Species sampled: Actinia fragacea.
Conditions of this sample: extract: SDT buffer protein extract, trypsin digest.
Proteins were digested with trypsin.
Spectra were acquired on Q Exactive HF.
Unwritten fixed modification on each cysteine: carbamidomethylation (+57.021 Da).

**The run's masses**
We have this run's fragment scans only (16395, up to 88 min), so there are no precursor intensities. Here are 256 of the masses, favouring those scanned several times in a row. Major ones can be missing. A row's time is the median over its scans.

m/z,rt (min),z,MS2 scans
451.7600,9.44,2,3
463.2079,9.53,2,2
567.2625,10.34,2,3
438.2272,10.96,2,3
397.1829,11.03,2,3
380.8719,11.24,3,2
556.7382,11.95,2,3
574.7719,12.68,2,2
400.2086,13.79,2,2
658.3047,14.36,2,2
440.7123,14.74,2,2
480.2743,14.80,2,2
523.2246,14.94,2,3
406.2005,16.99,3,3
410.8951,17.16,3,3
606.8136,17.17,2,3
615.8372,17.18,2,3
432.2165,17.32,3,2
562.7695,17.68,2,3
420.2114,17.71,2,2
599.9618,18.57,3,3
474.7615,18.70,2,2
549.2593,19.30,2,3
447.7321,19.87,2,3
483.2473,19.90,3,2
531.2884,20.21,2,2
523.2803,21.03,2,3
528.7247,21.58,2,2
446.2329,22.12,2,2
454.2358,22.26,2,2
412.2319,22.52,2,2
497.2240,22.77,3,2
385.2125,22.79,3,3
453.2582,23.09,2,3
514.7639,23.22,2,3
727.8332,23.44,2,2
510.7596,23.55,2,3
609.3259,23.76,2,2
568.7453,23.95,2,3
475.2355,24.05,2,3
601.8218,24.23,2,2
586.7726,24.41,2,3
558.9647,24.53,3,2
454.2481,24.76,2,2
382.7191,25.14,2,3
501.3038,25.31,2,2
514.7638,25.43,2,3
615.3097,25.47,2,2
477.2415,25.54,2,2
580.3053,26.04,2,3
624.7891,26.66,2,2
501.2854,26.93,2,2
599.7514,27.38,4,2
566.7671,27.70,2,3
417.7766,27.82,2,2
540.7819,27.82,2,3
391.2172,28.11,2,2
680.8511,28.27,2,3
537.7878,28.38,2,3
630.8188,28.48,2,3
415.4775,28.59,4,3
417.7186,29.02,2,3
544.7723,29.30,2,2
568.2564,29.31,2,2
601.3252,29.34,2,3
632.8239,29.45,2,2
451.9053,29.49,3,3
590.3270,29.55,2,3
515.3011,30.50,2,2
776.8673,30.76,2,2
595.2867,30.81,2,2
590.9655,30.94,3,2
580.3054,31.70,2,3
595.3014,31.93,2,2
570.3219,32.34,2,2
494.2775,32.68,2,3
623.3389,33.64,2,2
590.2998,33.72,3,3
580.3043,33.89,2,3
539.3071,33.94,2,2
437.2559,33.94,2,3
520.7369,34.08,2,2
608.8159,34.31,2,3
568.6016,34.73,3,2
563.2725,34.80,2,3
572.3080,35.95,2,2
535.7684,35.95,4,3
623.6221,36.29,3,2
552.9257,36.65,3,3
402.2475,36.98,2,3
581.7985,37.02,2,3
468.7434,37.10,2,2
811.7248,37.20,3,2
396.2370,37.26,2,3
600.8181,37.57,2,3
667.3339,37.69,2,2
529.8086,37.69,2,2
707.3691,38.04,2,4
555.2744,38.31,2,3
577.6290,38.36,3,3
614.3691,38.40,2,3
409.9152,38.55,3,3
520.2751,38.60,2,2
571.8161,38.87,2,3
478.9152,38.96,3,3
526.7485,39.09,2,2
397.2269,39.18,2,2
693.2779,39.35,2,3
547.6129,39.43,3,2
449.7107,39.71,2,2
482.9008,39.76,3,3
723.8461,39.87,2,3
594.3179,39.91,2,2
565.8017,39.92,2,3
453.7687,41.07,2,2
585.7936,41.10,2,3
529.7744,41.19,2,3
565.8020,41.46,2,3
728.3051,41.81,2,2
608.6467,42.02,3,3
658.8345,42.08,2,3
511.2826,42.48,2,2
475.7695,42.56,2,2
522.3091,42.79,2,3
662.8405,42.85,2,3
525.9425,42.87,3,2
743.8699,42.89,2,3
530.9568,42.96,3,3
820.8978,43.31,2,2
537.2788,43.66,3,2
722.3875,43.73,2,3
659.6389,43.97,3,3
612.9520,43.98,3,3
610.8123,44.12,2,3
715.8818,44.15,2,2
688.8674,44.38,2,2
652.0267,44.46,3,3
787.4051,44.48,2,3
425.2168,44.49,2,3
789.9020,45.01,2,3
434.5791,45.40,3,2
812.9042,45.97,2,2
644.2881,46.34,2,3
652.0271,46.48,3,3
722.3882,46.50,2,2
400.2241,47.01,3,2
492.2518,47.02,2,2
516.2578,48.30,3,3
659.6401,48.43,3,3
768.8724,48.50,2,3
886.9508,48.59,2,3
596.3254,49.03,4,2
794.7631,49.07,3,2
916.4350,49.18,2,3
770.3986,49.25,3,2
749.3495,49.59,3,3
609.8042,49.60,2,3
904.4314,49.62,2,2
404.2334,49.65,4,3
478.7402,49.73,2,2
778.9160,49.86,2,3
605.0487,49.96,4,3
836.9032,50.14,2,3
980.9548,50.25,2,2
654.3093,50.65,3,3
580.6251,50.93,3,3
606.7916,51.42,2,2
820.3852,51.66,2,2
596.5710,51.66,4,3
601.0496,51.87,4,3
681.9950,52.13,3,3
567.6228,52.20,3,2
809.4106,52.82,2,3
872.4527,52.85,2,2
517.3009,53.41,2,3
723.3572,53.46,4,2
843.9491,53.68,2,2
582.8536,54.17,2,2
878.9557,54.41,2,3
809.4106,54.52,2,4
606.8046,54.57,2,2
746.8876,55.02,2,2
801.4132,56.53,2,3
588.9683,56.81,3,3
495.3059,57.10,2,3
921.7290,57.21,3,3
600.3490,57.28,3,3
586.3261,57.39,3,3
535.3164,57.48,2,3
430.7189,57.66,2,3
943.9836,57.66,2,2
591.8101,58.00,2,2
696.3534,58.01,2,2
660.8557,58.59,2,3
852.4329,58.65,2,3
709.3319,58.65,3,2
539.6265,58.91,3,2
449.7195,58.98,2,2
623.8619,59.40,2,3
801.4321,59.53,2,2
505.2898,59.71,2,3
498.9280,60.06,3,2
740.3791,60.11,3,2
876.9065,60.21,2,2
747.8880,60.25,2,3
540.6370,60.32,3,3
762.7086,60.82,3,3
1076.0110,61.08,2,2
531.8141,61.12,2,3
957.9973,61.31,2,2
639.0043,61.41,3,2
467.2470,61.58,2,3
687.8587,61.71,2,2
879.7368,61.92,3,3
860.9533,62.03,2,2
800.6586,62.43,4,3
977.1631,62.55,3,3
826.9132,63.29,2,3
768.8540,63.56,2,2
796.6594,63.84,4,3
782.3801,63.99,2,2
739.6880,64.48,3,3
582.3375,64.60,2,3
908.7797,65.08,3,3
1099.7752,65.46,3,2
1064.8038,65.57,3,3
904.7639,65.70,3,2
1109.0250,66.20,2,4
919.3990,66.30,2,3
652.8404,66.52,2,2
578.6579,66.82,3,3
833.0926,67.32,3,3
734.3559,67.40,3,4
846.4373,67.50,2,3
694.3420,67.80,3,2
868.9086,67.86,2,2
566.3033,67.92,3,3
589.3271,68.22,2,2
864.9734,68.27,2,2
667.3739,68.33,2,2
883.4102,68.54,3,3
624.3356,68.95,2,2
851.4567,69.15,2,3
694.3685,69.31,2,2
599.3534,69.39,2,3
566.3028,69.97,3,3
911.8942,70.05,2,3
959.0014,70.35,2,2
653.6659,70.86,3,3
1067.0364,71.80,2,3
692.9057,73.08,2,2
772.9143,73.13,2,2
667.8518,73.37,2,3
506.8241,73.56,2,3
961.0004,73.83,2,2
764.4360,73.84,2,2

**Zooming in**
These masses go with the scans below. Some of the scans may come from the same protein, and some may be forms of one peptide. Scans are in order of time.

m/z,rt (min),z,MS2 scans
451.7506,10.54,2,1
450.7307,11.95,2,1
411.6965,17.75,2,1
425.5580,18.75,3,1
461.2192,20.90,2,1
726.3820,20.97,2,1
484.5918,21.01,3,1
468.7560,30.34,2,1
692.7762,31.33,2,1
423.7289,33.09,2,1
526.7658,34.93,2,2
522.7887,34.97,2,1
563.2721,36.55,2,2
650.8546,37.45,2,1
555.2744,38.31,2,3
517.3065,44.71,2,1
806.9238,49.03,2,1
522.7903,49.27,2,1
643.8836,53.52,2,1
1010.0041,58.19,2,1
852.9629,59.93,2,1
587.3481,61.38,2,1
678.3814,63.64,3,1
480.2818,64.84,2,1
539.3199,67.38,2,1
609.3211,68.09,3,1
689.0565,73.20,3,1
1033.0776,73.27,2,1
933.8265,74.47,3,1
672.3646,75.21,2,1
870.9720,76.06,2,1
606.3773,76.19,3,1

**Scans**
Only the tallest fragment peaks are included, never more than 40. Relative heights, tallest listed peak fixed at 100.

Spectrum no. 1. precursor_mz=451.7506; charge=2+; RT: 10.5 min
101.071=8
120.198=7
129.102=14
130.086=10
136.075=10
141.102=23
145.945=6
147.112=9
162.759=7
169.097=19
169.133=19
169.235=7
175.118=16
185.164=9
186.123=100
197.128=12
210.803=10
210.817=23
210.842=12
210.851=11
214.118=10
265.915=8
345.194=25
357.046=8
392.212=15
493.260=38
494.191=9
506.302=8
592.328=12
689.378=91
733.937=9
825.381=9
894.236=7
Fragment assignments:
y1-18	129.10
y1-17	130.09
y1	147.11
internal VP-28	169.13
a2	186.12
internal VP	197.13
b2	214.12
y7^2	345.19
y4	392.21
y5	493.26
y6	592.33
y7	689.38
Sequence: NVPVTTGSK
ID confidence: confident
From: Prohibitin (LOC116295634, A0A6P8HVK6, Actinia tenebrosa)

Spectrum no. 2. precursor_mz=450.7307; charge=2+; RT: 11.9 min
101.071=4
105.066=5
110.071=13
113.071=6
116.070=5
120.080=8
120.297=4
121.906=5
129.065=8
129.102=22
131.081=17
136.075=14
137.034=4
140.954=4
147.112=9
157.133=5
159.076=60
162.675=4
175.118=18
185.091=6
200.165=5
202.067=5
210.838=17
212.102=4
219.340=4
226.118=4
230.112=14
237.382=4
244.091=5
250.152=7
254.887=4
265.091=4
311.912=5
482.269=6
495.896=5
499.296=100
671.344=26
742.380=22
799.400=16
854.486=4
Fragment assignments:
internal GA-28	101.07
internal GA	129.07
a2	131.08
b2	159.08
y1	175.12
b3-18	212.10
b3	230.11
internal AGD	244.09
y4^2	250.15
y4-17	482.27
y4	499.30
y6	671.34
y7	742.38
y8	799.40
Sequence: TGAGDPNIR
ID confidence: confident
From: Neurotrypsin-like (LOC116287824, A0A6P8H497, Actinia tenebrosa)

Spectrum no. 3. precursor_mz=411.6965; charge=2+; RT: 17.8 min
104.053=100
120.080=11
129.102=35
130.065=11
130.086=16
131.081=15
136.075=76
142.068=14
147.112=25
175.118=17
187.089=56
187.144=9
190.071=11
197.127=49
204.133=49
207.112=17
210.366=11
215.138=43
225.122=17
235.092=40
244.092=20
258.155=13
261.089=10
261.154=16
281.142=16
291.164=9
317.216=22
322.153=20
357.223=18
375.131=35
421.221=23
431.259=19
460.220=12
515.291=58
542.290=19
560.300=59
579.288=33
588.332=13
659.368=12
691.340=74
Fragment assignments:
imm(M)	104.05
y1-18	129.10
y1-17	130.09
y1	147.11
y2	204.13
a2	235.09
y3	317.22
internal MEN	375.13
y4	431.26
y5-18	542.29
y5	560.30
y6	691.34
Sequence: MMENIGK
ID confidence: confident
From: Transgelin (LOC116290234, A0A6P8HBT5, Actinia tenebrosa)

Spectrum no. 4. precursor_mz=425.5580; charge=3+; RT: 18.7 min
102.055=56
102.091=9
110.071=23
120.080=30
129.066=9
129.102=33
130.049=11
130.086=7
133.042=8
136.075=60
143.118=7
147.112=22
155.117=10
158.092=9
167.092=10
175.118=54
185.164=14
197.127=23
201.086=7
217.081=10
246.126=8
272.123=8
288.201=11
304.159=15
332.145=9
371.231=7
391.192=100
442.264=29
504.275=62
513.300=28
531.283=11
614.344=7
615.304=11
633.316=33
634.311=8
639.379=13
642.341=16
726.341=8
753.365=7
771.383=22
Fragment assignments:
imm(E)	102.06
y1-17	158.09
y1	175.12
internal EA	201.09
internal SE	217.08
internal EAA	272.12
y2	304.16
b3	371.23
y3	391.19
b4	442.26
y4	504.28
b5	513.30
a6	614.34
y5-18	615.30
y5	633.32
b6	642.34
b7	771.38
Sequence: KIEAAEEISER
ID confidence: confident
From: Prohibitin (LOC116295634, A0A6P8HVK6, Actinia tenebrosa)

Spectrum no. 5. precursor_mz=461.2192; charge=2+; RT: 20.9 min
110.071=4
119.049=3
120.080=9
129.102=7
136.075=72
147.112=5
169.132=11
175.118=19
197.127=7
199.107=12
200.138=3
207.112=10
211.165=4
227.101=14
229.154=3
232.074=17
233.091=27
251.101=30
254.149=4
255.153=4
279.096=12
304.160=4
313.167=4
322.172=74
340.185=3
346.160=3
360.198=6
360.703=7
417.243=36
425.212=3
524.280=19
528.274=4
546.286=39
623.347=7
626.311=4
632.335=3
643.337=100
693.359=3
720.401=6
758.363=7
Fragment assignments:
imm(Y)	136.08
y1	175.12
internal PE-28	199.11
internal PE	227.10
a2	251.10
b2	279.10
y2	304.16
y5-18^2	313.17
y5^2	322.17
internal PEL	340.19
y3	417.24
y4-18	528.27
y4	546.29
y5-17	626.31
y5	643.34
y6	758.36
Sequence: YDPELER
ID confidence: confident
From: Transgelin (LOC116290234, A0A6P8HBT5, Actinia tenebrosa)

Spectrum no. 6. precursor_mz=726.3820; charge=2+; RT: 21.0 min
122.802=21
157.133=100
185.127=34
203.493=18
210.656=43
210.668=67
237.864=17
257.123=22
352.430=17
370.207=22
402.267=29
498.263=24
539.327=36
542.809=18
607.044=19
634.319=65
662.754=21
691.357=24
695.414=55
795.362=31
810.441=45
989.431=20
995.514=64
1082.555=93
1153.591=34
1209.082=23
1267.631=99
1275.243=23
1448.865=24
Fragment assignments:
a2	157.13
b2	185.13
b5	370.21
y4	402.27
y10^2	498.26
y5	539.33
y14^2	634.32
y7	695.41
y8	810.44
y10	995.51
y11	1082.56
y12	1153.59
y14	1267.63
Sequence: ALGGASGQDGVHAALK
ID confidence: confident
From: Transgelin (LOC116290234, A0A6P8HBT5, Actinia tenebrosa)

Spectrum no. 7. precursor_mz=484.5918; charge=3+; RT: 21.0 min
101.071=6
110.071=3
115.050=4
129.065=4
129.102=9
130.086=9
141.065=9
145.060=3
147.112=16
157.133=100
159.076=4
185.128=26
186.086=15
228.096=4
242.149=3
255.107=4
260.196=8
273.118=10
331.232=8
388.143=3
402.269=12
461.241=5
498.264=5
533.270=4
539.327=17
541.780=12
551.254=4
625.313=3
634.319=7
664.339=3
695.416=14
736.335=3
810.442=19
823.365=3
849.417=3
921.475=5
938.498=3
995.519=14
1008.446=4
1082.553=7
The same neutral mass as scan 6, in a different charge state and at about the same time. Recurring here: scan 6's y4, y5, y7, y8, y10, y10^2, y11 and y14^2.
Fragment assignments:
imm(Q)	101.07
imm(H)	110.07
internal GG	115.05
internal GA	129.07
y1-18	129.10
y1-17	130.09
internal AS-18	141.07
internal SG	145.06
y1	147.11
a2	157.13
internal AS	159.08
b2	185.13
internal GQ	186.09
b3	242.15
internal SGQ-18	255.11
y2	260.20
internal SGQ	273.12
y3	331.23
internal SGQD	388.14
y4	402.27
y9-17^2	461.24
y10^2	498.26
y11-17^2	533.27
y5	539.33
y11^2	541.78
y14-18^2	625.31
y14^2	634.32
y7	695.42
y8	810.44
y9-17	921.48
y9	938.50
y10	995.52
y11	1082.55
Sequence: ALGGASGQDGVHAALK
ID confidence: confident
From: Transgelin (LOC116290234, A0A6P8HBT5, Actinia tenebrosa)

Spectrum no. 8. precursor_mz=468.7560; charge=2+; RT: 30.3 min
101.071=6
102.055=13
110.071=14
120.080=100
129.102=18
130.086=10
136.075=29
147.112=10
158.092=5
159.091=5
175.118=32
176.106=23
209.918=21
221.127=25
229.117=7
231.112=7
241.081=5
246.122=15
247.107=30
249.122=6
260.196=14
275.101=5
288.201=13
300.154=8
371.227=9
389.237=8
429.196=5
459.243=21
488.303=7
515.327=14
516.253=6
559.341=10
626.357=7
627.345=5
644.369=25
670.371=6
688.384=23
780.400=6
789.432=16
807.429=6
Fragment assignments:
imm(E)	102.06
imm(F)	120.08
y1-18	129.10
y1-17	130.09
y1	147.11
a2	221.13
internal VE	229.12
b2-18	231.11
b2	249.12
y2	260.20
internal EAV	300.15
y3-18	371.23
y3	389.24
internal EAVE	429.20
y4	488.30
y5	559.34
y6-18	670.37
y6	688.38
y7	789.43
Sequence: FTEAVELK
ID confidence: confident
From: Prohibitin (LOC116295634, A0A6P8HVK6, Actinia tenebrosa)

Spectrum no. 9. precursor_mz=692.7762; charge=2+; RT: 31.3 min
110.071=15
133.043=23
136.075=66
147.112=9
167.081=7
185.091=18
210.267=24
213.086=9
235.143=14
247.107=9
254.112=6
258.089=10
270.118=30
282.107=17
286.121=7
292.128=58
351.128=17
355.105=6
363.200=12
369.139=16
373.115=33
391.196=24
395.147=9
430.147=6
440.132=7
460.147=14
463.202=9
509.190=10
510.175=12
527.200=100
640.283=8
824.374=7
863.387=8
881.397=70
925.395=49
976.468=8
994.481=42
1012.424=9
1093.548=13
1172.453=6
Fragment assignments:
imm(H)	110.07
imm(C(cam))	133.04
a2	185.09
b2	213.09
y2	270.12
internal PGM	286.12
b3-18	355.11
b3	373.12
internal PCH	395.15
y3	430.15
b4	460.15
y8^2	463.20
y4-18	509.19
y4-17	510.18
y4	527.20
y5	640.28
y8	925.40
y9	1012.42
y10	1172.45
Sequence: DPCSPGMLPCHN
ID confidence: confident
From: Small cysteine-rich protein 2-like (Ate-SCRiP, A0A3P8MJV5, Actinia tenebrosa)

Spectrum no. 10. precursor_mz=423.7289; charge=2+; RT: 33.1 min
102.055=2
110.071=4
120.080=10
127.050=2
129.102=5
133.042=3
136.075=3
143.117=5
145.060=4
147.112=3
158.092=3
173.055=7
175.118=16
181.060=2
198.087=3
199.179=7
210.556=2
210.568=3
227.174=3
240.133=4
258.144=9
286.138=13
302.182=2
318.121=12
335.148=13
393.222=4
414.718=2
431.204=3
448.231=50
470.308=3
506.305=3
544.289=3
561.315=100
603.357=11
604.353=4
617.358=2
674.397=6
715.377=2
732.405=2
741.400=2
Fragment assignments:
imm(C(cam))	133.04
a2	145.06
y1-17	158.09
b2	173.06
y1	175.12
internal II-28	199.18
internal II	227.17
a3	258.14
b3	286.14
y2-17	318.12
y2	335.15
precursor-18^2	414.72
y3-17	431.20
y3	448.23
y4-17	544.29
y4	561.32
y5	674.40
Sequence: DGIILCR
ID confidence: confident
From: Transgelin (LOC116290234, A0A6P8HBT5, Actinia tenebrosa)

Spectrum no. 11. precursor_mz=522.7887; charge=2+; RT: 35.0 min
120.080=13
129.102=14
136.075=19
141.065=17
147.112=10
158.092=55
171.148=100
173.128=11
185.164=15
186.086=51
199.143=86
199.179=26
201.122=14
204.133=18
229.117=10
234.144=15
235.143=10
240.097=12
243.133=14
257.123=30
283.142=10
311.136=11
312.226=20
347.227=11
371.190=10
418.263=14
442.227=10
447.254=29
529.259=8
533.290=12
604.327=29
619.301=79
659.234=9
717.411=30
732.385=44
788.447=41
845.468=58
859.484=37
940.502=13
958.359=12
Fragment assignments:
y1-18	129.10
y1	147.11
a2	158.09
b2	186.09
y2	234.14
y4	418.26
y8	859.48
Sequence: NAVDLNIASK
ID confidence: probable
From: RNA-directed DNA polymerase (LOC116288951, A0A6P8H849, Actinia tenebrosa)
Likely also present: VVLIGDSGVGK/2 at m/z 522.31, with b2 199.14, y2 204.13, b3 312.23, y5 447.25, y7 619.30, y8 732.39, y9 845.47

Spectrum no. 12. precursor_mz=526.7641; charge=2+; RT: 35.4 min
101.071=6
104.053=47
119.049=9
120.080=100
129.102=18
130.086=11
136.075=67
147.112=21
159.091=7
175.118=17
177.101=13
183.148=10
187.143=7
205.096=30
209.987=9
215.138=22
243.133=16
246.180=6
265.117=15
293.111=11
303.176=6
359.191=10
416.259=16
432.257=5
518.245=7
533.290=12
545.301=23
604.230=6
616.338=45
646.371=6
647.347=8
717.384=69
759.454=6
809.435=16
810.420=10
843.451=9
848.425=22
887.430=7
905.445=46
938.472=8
Fragment assignments:
imm(Q)	101.07
imm(M)	104.05
imm(F)	120.08
y1	175.12
a2	177.10
b2	205.10
internal EL-28	215.14
internal EL	243.13
y2	303.18
y3	416.26
precursor-17^2	518.25
y4	545.30
y5	616.34
y6	717.38
y7	848.43
y8-18	887.43
y8	905.45
Sequence: FGMTAELQR
ID confidence: confident
From: Transgelin (LOC116290234, A0A6P8HBT5, Actinia tenebrosa)

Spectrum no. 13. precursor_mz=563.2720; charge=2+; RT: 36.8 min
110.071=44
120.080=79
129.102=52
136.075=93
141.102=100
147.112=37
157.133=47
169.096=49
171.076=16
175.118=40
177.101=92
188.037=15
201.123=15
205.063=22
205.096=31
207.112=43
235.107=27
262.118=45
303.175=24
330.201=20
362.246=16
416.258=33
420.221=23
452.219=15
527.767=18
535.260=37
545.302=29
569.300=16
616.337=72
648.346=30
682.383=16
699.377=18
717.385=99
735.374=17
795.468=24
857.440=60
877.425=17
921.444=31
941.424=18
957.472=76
Against scan 12, this peptide measures about 73.02 Da heavier. The peaks in common include scan 12's y1, y2, y3, y4, y5 and y6. Moved by the same mass: scan 12's y7 to 921.44 (y8 here).
Fragment assignments:
imm(F)	120.08
y1	175.12
a2	177.10
b2	205.10
b3	262.12
y2	303.18
y3	416.26
y8-18^2	452.22
y4	545.30
y5	616.34
y6-18	699.38
y6	717.39
y8-64	857.44
y8	921.44
Sequence: GFGM[Oxidation]TAELQR
ID confidence: confident
From: Transgelin (LOC116290234, A0A6P8HBT5, Actinia tenebrosa)

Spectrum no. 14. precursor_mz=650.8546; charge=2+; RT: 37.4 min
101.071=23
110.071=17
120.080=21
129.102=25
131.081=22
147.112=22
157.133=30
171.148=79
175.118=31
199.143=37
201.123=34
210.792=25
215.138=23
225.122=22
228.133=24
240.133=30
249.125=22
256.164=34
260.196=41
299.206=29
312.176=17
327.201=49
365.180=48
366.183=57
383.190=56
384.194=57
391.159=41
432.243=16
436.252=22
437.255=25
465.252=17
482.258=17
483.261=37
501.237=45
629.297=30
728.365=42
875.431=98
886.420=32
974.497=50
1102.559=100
Fragment assignments:
imm(Q)	101.07
imm(F)	120.08
a2	171.15
y1	175.12
b2	199.14
internal VQ	228.13
b3	256.16
a4	299.21
b4	327.20
y4	501.24
y5	629.30
y6	728.37
y7	875.43
y8	974.50
y10	1102.56
Sequence: VVGAVFVQPNDR
ID confidence: confident
From: a variant or close relative of dCMP deaminase (LOC116299601, A0A6P8IAD1, Actinia tenebrosa)

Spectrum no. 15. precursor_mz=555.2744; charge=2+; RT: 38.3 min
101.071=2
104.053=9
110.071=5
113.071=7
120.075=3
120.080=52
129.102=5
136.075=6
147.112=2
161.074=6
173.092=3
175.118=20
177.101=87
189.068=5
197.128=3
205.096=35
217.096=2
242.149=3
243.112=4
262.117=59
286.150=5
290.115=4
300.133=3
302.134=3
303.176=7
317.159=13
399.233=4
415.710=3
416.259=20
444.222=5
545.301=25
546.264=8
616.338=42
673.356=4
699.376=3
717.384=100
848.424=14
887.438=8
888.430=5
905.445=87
Compared with scan 13, the neutral mass is about 16.00 Da lighter. The peaks in common include scan 13's b2, b3, y1, y2, y3, y4, y5 and y6. Shifted by that mass: that scan's y8 to 905.45.
Fragment assignments:
imm(Q)	101.07
imm(M)	104.05
imm(F)	120.08
internal GM-28	161.07
internal TA	173.09
y1	175.12
a2	177.10
internal GM	189.07
b2	205.10
internal LQ	242.15
b3	262.12
y2-17	286.15
internal GMT	290.12
internal TAE	302.13
y2	303.18
y3-17	399.23
y7-18^2	415.71
y3	416.26
y8-18^2	444.22
y4	545.30
precursor-18^2	546.26
y5	616.34
y6-18	699.38
y6	717.38
y7	848.42
y8-18	887.44
y8	905.45
Sequence: GFGMTAELQR
ID confidence: confident
From: Transgelin (LOC116290234, A0A6P8HBT5, Actinia tenebrosa)

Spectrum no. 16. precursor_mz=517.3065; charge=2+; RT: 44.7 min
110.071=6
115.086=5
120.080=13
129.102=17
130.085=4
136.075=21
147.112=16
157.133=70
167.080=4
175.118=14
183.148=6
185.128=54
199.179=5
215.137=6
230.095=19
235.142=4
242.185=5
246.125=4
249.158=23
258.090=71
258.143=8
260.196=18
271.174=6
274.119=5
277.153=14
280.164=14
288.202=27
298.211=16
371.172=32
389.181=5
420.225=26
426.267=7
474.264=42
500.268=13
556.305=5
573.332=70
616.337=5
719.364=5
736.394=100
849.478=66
Fragment assignments:
imm(Y)	136.08
a2	157.13
y1	175.12
b2	185.13
internal IY-28	249.16
y2-17	271.17
internal IY	277.15
y2	288.20
b3	298.21
y4	474.26
y5-17	556.31
y5	573.33
y6-17	719.36
y6	736.39
y7	849.48
Sequence: AIIYVGEIR
ID confidence: confident
From: Beta-galactosidase (LOC116296428, A0A6P8HY59, Actinia tenebrosa)

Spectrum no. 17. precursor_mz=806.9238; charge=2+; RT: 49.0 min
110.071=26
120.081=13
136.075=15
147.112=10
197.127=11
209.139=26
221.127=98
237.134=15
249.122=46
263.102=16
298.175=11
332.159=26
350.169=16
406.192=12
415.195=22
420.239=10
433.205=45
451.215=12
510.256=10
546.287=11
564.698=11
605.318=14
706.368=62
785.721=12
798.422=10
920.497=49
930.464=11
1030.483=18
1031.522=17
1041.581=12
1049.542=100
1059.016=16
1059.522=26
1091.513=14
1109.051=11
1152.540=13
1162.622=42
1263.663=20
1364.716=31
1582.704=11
Fragment assignments:
imm(F)	120.08
y1	147.11
a2	221.13
b2	249.12
b3-18	332.16
b3	350.17
y4	420.24
b4-18	433.21
b4	451.22
b5-18	546.29
y6	605.32
y7	706.37
y9	920.50
y10-18	1031.52
y10	1049.54
y11	1162.62
y12	1263.66
y13	1364.72
Sequence: TFTTIETITNATTAK
ID confidence: confident
From: Glucose-6-phosphate isomerase (LOC116289815, A0A6P8HIW4, Actinia tenebrosa)

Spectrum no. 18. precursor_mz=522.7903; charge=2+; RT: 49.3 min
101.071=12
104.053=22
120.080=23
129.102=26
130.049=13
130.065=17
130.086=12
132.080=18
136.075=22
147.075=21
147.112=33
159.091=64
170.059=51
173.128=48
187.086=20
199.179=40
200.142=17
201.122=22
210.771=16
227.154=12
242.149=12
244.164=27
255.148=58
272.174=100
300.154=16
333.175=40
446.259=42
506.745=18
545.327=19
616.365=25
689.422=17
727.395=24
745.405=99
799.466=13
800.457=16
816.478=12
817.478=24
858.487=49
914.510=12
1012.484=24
Fragment assignments:
y1-18	129.10
y1-17	130.09
y1	147.11
imm(W)	159.09
a2	272.17
internal EAV	300.15
y3	333.18
y4	446.26
y5	545.33
y6	616.37
y7-18	727.40
y7	745.41
y8	858.49
Sequence: WIEAVLGEK
ID confidence: confident
From: Transgelin (LOC116290234, A0A6P8HBT5, Actinia tenebrosa)

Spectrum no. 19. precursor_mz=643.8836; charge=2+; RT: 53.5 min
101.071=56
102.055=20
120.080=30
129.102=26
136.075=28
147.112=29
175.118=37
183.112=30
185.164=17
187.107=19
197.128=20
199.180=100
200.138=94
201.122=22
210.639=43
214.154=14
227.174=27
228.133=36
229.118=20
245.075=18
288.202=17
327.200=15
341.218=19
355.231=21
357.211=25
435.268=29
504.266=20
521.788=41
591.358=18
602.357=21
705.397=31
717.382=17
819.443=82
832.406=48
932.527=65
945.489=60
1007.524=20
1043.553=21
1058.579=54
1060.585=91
Fragment assignments:
imm(Q)	101.07
imm(F)	120.08
y1	175.12
a2	199.18
internal IN-28	200.14
b2	227.17
internal IN	228.13
y2	288.20
b3	355.23
y3	435.27
y5	591.36
y6	705.40
y7	819.44
y8	932.53
y9-17	1043.55
y9	1060.59
Sequence: LIQINNGVFIR
ID confidence: confident
From: Large ribosomal subunit protein uL30 (LOC116297251, A0A6P8I9H4, Actinia tenebrosa)

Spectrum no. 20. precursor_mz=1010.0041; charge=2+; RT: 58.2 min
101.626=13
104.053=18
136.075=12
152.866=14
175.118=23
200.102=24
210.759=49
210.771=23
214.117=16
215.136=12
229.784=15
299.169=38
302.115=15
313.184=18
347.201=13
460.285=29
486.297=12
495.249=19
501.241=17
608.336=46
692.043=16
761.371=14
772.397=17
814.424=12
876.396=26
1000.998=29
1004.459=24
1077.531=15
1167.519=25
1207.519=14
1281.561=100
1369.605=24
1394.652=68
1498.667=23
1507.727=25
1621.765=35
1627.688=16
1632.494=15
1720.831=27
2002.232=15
Fragment assignments:
imm(Y)	136.08
y1	175.12
b2	200.10
internal VN	214.12
b3	299.17
internal VVN	313.18
y3	347.20
y4	460.29
b5-17	495.25
b6-17	608.34
y7	761.37
y8	876.40
precursor-18^2	1001.00
y9	1004.46
y10	1167.52
y11	1281.56
y12	1394.65
y13	1507.73
y14	1621.77
y15	1720.83
Sequence: QAVVNLINYQDDADLATR
ID confidence: probable
From: Catenin beta-like (LOC116295444, A0A6P8I2I0, Actinia tenebrosa)

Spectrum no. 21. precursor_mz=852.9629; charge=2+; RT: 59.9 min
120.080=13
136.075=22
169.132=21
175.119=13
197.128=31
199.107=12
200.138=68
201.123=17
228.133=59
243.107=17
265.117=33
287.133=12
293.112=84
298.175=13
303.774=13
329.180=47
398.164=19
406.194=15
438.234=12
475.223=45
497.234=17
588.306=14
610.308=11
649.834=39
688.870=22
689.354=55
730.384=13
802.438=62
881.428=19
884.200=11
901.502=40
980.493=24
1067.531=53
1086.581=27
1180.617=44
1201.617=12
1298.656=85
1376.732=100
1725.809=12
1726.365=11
Fragment assignments:
imm(F)	120.08
a2	200.14
b2	228.13
internal TPV	298.18
b3	329.18
y4	438.23
y13^2	688.87
y14-18^2	730.38
y8	881.43
y9	980.49
y10	1067.53
y11	1180.62
y13	1376.73
Sequence: NITPVLSVNTVEGSFK
ID confidence: probable
From: Monoglyceride lipase-like (LOC116303292, A0A6P8IQG9, Actinia tenebrosa)

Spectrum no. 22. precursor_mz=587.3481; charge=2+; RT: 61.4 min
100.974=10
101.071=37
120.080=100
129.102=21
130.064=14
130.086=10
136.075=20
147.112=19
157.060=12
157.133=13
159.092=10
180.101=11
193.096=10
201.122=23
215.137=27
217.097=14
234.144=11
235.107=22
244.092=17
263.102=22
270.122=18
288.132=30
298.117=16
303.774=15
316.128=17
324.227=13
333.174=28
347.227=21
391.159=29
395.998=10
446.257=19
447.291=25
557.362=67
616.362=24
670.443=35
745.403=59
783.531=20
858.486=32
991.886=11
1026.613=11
Fragment assignments:
imm(Q)	101.07
imm(F)	120.08
y1-18	129.10
y1-17	130.09
y1	147.11
internal LS	201.12
y2	234.14
a2	235.11
internal DQ	244.09
b2	263.10
internal IIP	324.23
y3	347.23
b3	391.16
y8-18^2	447.29
y5	557.36
y6	670.44
y7	783.53
y9	1026.61
Sequence: FDQIIPILSK
ID confidence: confident
From: Integrin-linked protein kinase-like (LOC116295763, A0A6P8I3Q5, Actinia tenebrosa)

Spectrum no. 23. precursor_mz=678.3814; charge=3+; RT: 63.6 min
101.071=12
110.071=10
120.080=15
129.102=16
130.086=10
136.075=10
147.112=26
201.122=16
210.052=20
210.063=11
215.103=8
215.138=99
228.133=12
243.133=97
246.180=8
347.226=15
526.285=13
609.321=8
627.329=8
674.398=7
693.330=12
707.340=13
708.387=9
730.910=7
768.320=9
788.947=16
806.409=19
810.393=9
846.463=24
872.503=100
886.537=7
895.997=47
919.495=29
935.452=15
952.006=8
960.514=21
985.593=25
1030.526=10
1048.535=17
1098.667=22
Fragment assignments:
imm(Q)	101.07
imm(H)	110.07
y1-18	129.10
y1-17	130.09
y1	147.11
internal TV	201.12
internal VD	215.10
a2	215.14
internal VQ	228.13
b2	243.13
y2	246.18
y3	347.23
internal PTLVD	526.29
internal PTLVDT	627.33
y6	674.40
y13-17^2	730.91
y14^2	788.95
y15^2	846.46
y8	872.50
y16^2	896.00
b8	935.45
y17-17^2	952.01
y17^2	960.51
y9	985.59
b9-18	1030.53
b9	1048.54
y10	1098.67
Sequence: IEVDVQNHLIPTLVDTVK
ID confidence: confident
From: Uncharacterized protein LOC116295292 (LOC116295292, A0A6P8HU51, Actinia tenebrosa)

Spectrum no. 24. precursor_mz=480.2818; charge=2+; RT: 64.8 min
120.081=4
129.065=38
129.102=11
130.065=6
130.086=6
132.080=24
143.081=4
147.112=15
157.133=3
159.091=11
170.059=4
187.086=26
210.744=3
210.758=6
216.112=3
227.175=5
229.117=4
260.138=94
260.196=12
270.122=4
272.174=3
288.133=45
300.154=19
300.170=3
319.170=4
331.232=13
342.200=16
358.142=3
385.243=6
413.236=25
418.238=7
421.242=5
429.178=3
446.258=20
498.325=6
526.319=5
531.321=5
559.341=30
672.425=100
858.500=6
Fragment assignments:
y1-18	129.10
y1-17	130.09
y1	147.11
imm(W)	159.09
internal LL	227.18
internal LD	229.12
a2	260.14
y2	260.20
b2-18	270.12
internal WL-28	272.17
b2	288.13
internal LDA	300.15
internal WL	300.17
y3	331.23
internal LLD	342.20
internal LLDA	413.24
y7-17^2	421.24
y4	446.26
y5	559.34
y6	672.43
y7	858.50
Sequence: TWLLDALK
ID confidence: confident
From: Glucose-6-phosphate isomerase (LOC116289815, A0A6P8HIW4, Actinia tenebrosa)

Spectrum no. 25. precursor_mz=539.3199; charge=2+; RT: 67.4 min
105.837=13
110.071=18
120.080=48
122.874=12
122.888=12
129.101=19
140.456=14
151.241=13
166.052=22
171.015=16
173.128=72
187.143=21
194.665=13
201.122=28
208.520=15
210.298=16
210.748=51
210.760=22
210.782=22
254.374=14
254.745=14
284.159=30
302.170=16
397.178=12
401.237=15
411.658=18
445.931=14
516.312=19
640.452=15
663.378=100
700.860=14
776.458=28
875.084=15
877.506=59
Fragment assignments:
imm(F)	120.08
a2	173.13
b2	201.12
b3-18	284.16
b3	302.17
y4	516.31
y5	663.38
y6	776.46
y7	877.51
Sequence: SLTIFEVLR
ID confidence: confident
From: ABC transporter G family member 28-like (LOC116307862, A0A6P8J271, Actinia tenebrosa)

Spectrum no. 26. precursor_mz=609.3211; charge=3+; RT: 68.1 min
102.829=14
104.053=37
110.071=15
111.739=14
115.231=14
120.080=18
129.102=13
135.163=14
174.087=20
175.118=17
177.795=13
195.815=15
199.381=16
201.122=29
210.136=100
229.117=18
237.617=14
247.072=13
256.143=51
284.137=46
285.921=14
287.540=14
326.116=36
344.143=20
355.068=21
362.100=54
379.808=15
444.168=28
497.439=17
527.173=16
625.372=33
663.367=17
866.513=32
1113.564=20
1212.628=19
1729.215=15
Fragment assignments:
imm(M)	104.05
imm(H)	110.07
y1	175.12
b2	247.07
internal DDI	344.14
b3	362.10
y5	625.37
y8	866.51
Sequence: MDDIVEGTVGALHILSR
ID confidence: probable
From: Catenin beta-like (LOC116295444, A0A6P8I2I0, Actinia tenebrosa)

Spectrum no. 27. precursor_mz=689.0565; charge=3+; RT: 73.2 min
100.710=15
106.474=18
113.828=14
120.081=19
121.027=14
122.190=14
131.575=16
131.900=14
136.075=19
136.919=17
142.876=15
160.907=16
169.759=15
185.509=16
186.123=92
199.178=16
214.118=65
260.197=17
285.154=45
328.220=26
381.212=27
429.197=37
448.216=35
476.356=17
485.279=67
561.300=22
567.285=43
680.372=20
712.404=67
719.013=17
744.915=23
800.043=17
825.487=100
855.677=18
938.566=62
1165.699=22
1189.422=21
Fragment assignments:
imm(Y)	136.08
a2	186.12
b2	214.12
b3	285.15
b4	448.22
y4	485.28
b5	561.30
internal PGGQNL	567.29
y6	712.40
y7	825.49
y8	938.57
y10	1165.70
Sequence: NVAYLPGGQNLLLNLPVNR
ID confidence: confident
From: Prohibitin (LOC116295634, A0A6P8HVK6, Actinia tenebrosa)

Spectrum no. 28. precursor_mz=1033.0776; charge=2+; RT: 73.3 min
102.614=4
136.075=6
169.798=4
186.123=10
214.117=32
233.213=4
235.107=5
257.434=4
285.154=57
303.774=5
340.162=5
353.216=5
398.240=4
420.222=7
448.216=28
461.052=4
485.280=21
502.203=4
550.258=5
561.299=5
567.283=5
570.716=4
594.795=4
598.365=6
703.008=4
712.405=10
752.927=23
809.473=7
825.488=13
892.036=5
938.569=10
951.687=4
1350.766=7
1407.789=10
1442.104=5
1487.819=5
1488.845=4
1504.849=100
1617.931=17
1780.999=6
Same neutral mass as scan 27, at another charge and at about the same time. The peaks in common include that scan's b2, b3, b4, b5, y4, y6, y7 and y8.
Fragment assignments:
imm(Y)	136.08
a2	186.12
b2	214.12
internal AY	235.11
b3	285.15
a4	420.22
b4	448.22
y4	485.28
b5	561.30
internal PGGQNL	567.28
y5	598.37
y6	712.41
y14^2	752.93
y15^2	809.47
y7	825.49
y8	938.57
y12	1350.77
y13	1407.79
y14-17	1487.82
y14	1504.85
y15	1617.93
y16	1781.00
Sequence: NVAYLPGGQNLLLNLPVNR
ID confidence: confident
From: Prohibitin (LOC116295634, A0A6P8HVK6, Actinia tenebrosa)

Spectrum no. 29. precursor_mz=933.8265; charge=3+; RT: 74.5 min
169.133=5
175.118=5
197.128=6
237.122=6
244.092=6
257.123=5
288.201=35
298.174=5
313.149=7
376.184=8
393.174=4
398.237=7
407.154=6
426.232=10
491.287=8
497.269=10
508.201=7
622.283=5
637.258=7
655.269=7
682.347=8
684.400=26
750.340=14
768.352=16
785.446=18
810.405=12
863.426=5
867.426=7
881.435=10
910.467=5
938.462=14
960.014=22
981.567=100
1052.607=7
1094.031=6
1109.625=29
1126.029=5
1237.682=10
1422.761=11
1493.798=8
Fragment assignments:
internal PV-28	169.13
y1	175.12
internal PV	197.13
a2	237.12
internal QD	244.09
internal GAQ	257.12
y2	288.20
internal PVT	298.17
internal PTGG	313.15
internal DFL	376.18
b3	393.17
internal YQD	407.15
internal PTGGI	426.23
y9^2	491.29
internal PTGGIA	497.27
b4	508.20
b5-18	637.26
b5	655.27
y6	684.40
b6-18	750.34
b6	768.35
y7	785.45
b7-18	863.43
b7	881.44
y21^2	960.01
y9	981.57
y10	1052.61
y11	1109.63
y12	1237.68
y15	1422.76
y16	1493.80
Sequence: TYQDFLIPTGGIAGGAQGAPVTPIADIR
ID confidence: likely

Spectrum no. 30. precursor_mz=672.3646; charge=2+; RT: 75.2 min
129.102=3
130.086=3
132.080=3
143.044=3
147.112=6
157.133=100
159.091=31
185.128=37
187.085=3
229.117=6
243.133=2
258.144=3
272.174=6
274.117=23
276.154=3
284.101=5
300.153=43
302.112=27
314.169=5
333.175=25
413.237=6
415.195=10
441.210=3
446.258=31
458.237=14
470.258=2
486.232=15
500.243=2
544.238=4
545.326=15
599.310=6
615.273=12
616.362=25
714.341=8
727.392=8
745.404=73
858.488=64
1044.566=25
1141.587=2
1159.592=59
Relative to scan 18, the neutral mass is about 299.15 Da heavier. The peaks in common include scan 18's y1, y3, y4, y5, y6, y7 and y8.
Fragment assignments:
y1-18	129.10
y1-17	130.09
y1	147.11
a2	157.13
imm(W)	159.09
b2	185.13
internal ID	229.12
internal IE	243.13
y2-18	258.14
internal DW-28	274.12
y2	276.15
b3	300.15
internal DW	302.11
internal IEA	314.17
y3	333.18
internal IEAV	413.24
internal IDW	415.20
y4	446.26
a4	458.24
b4	486.23
internal WIEA	500.24
internal DWIE	544.24
y5	545.33
b5	599.31
y6	616.36
y7-18	727.39
y7	745.40
y8	858.49
y9	1044.57
y10-18	1141.59
y10	1159.59
Sequence: AIDWIEAVLGEK
ID confidence: confident
From: Transgelin (LOC116290234, A0A6P8HBT5, Actinia tenebrosa)

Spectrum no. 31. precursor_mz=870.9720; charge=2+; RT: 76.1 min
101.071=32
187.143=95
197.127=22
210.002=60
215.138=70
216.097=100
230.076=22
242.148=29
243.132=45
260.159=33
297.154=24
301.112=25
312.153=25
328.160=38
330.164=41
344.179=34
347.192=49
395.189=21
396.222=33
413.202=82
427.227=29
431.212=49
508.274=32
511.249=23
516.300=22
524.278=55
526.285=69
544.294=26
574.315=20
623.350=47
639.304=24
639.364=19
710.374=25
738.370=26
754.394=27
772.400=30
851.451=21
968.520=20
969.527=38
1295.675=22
Fragment assignments: nothing assigned
Sequence: no confident match

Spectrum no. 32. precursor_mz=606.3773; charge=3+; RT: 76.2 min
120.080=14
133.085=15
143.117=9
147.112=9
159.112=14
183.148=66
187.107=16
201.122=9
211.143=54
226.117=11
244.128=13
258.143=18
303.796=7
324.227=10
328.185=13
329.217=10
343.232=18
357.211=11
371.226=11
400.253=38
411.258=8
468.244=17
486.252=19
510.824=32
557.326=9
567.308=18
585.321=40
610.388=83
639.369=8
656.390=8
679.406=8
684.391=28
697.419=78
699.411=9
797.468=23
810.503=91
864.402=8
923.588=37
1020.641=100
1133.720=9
Fragment assignments:
y1	147.11
a2	159.11
internal LP-28	183.15
b2	187.11
internal LS	201.12
internal LP	211.14
b3-18	226.12
b3	244.13
internal SGL	258.14
internal LPI	324.23
internal LDV	328.19
a4	329.22
y3	343.23
b4	357.21
internal SGLL	371.23
y4	400.25
internal PILS	411.26
y10^2	510.82
a6	557.33
b6-18	567.31
b6	585.32
y6	610.39
a7	656.39
y7-18	679.41
b7	684.39
y7	697.42
b8	797.47
y8	810.50
y9	923.59
y10	1020.64
y11	1133.72
Sequence: VSGLLDVLPILSPLGPVK
ID confidence: confident
From: Beta-galactosidase (LOC116296428, A0A6P8HY59, Actinia tenebrosa)

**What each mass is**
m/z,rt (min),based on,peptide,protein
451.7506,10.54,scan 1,NVPVTTGSK,Prohibitin (A0A6P8HVK6)
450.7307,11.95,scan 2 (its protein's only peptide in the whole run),TGAGDPNIR,Neurotrypsin-like (A0A6P8H497) (rests on one peptide)
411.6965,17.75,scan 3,MMENIGK,Transgelin (A0A6P8HBT5)
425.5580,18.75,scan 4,KIEAAEEISER,Prohibitin (A0A6P8HVK6)
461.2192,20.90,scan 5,YDPELER,Transgelin (A0A6P8HBT5)
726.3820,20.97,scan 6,ALGGASGQDGVHAALK,Transgelin (A0A6P8HBT5)
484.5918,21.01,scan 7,ALGGASGQDGVHAALK,Transgelin (A0A6P8HBT5)
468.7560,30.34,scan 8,FTEAVELK,Prohibitin (A0A6P8HVK6)
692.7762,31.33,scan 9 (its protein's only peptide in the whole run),DPCSPGMLPCHN,Ate-SCRiP (rests on one peptide)
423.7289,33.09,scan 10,DGIILCR,Transgelin (A0A6P8HBT5)
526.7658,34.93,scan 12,FGMTAELQR,Transgelin (A0A6P8HBT5)
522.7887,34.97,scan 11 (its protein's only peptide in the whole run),NAVDLNIASK,RNA-directed DNA polymerase (A0A6P8H849) (rests on one peptide)
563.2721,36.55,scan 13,GFGM[Oxidation]TAELQR,Transgelin (A0A6P8HBT5)
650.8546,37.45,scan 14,VVGAVFVQPNDR,a variant or close relative of dCMP deaminase (A0A6P8IAD1)
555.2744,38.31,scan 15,GFGMTAELQR,Transgelin (A0A6P8HBT5)
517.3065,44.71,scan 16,AIIYVGEIR,Beta-galactosidase (A0A6P8HY59)
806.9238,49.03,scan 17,TFTTIETITNATTAK,Glucose-6-phosphate isomerase (A0A6P8HIW4)
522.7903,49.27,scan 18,WIEAVLGEK,Transgelin (A0A6P8HBT5)
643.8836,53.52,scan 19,LIQINNGVFIR,Large ribosomal subunit protein uL30 (A0A6P8I9H4)
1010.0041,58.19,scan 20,QAVVNLINYQDDADLATR,Catenin beta-like (A0A6P8I2I0)
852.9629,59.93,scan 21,NITPVLSVNTVEGSFK,Monoglyceride lipase-like (A0A6P8IQG9)
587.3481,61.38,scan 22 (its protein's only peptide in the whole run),FDQIIPILSK,Integrin-linked protein kinase-like (A0A6P8I3Q5) (rests on one peptide)
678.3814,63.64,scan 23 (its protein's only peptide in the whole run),IEVDVQNHLIPTLVDTVK,Uncharacterized protein LOC116295292 (A0A6P8HU51) (rests on one peptide)
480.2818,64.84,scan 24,TWLLDALK,Glucose-6-phosphate isomerase (A0A6P8HIW4)
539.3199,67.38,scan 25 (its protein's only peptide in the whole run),SLTIFEVLR,ABC transporter G family member 28-like (A0A6P8J271) (rests on one peptide)
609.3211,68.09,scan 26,MDDIVEGTVGALHILSR,Catenin beta-like (A0A6P8I2I0)
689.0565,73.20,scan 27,NVAYLPGGQNLLLNLPVNR,Prohibitin (A0A6P8HVK6)
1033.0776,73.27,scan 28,NVAYLPGGQNLLLNLPVNR,Prohibitin (A0A6P8HVK6)
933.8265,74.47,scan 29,TYQDFLIPTGGIAGGAQGAPVTPIADIR (uncertain),-
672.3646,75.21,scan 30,AIDWIEAVLGEK,Transgelin (A0A6P8HBT5)
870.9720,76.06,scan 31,not assigned,-
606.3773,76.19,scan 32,VSGLLDVLPILSPLGPVK,Beta-galactosidase (A0A6P8HY59)

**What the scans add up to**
- Scans 1, 4, 8, 27 and 28: 4 peptides of Prohibitin (LOC116295634, A0A6P8HVK6, Actinia tenebrosa). These scans cover residues 75-83, 179-186, 240-250 and 256-274 of its 274 residues.
- Scans 3, 5, 6, 7, 10, 12, 13, 15, 18 and 30: 8 peptides of Transgelin (LOC116290234, A0A6P8HBT5, Actinia tenebrosa). These scans cover residues 7-16, 22-28, 30-64 and 84-90 of its 195 residues.
- Scans 16 and 32: 2 peptides of Beta-galactosidase (LOC116296428, A0A6P8HY59, Actinia tenebrosa). These scans cover residues 384-401 and 444-452 of its 688 residues.
- Scans 17 and 24: 2 peptides of Glucose-6-phosphate isomerase (LOC116289815, A0A6P8HIW4, Actinia tenebrosa). These scans cover residues 224-246 of its 565 residues.
- Scans 20 and 26: 2 peptides of Catenin beta-like (LOC116295444, A0A6P8I2I0, Actinia tenebrosa). These scans cover residues 124-141 and 552-568 of its 746 residues.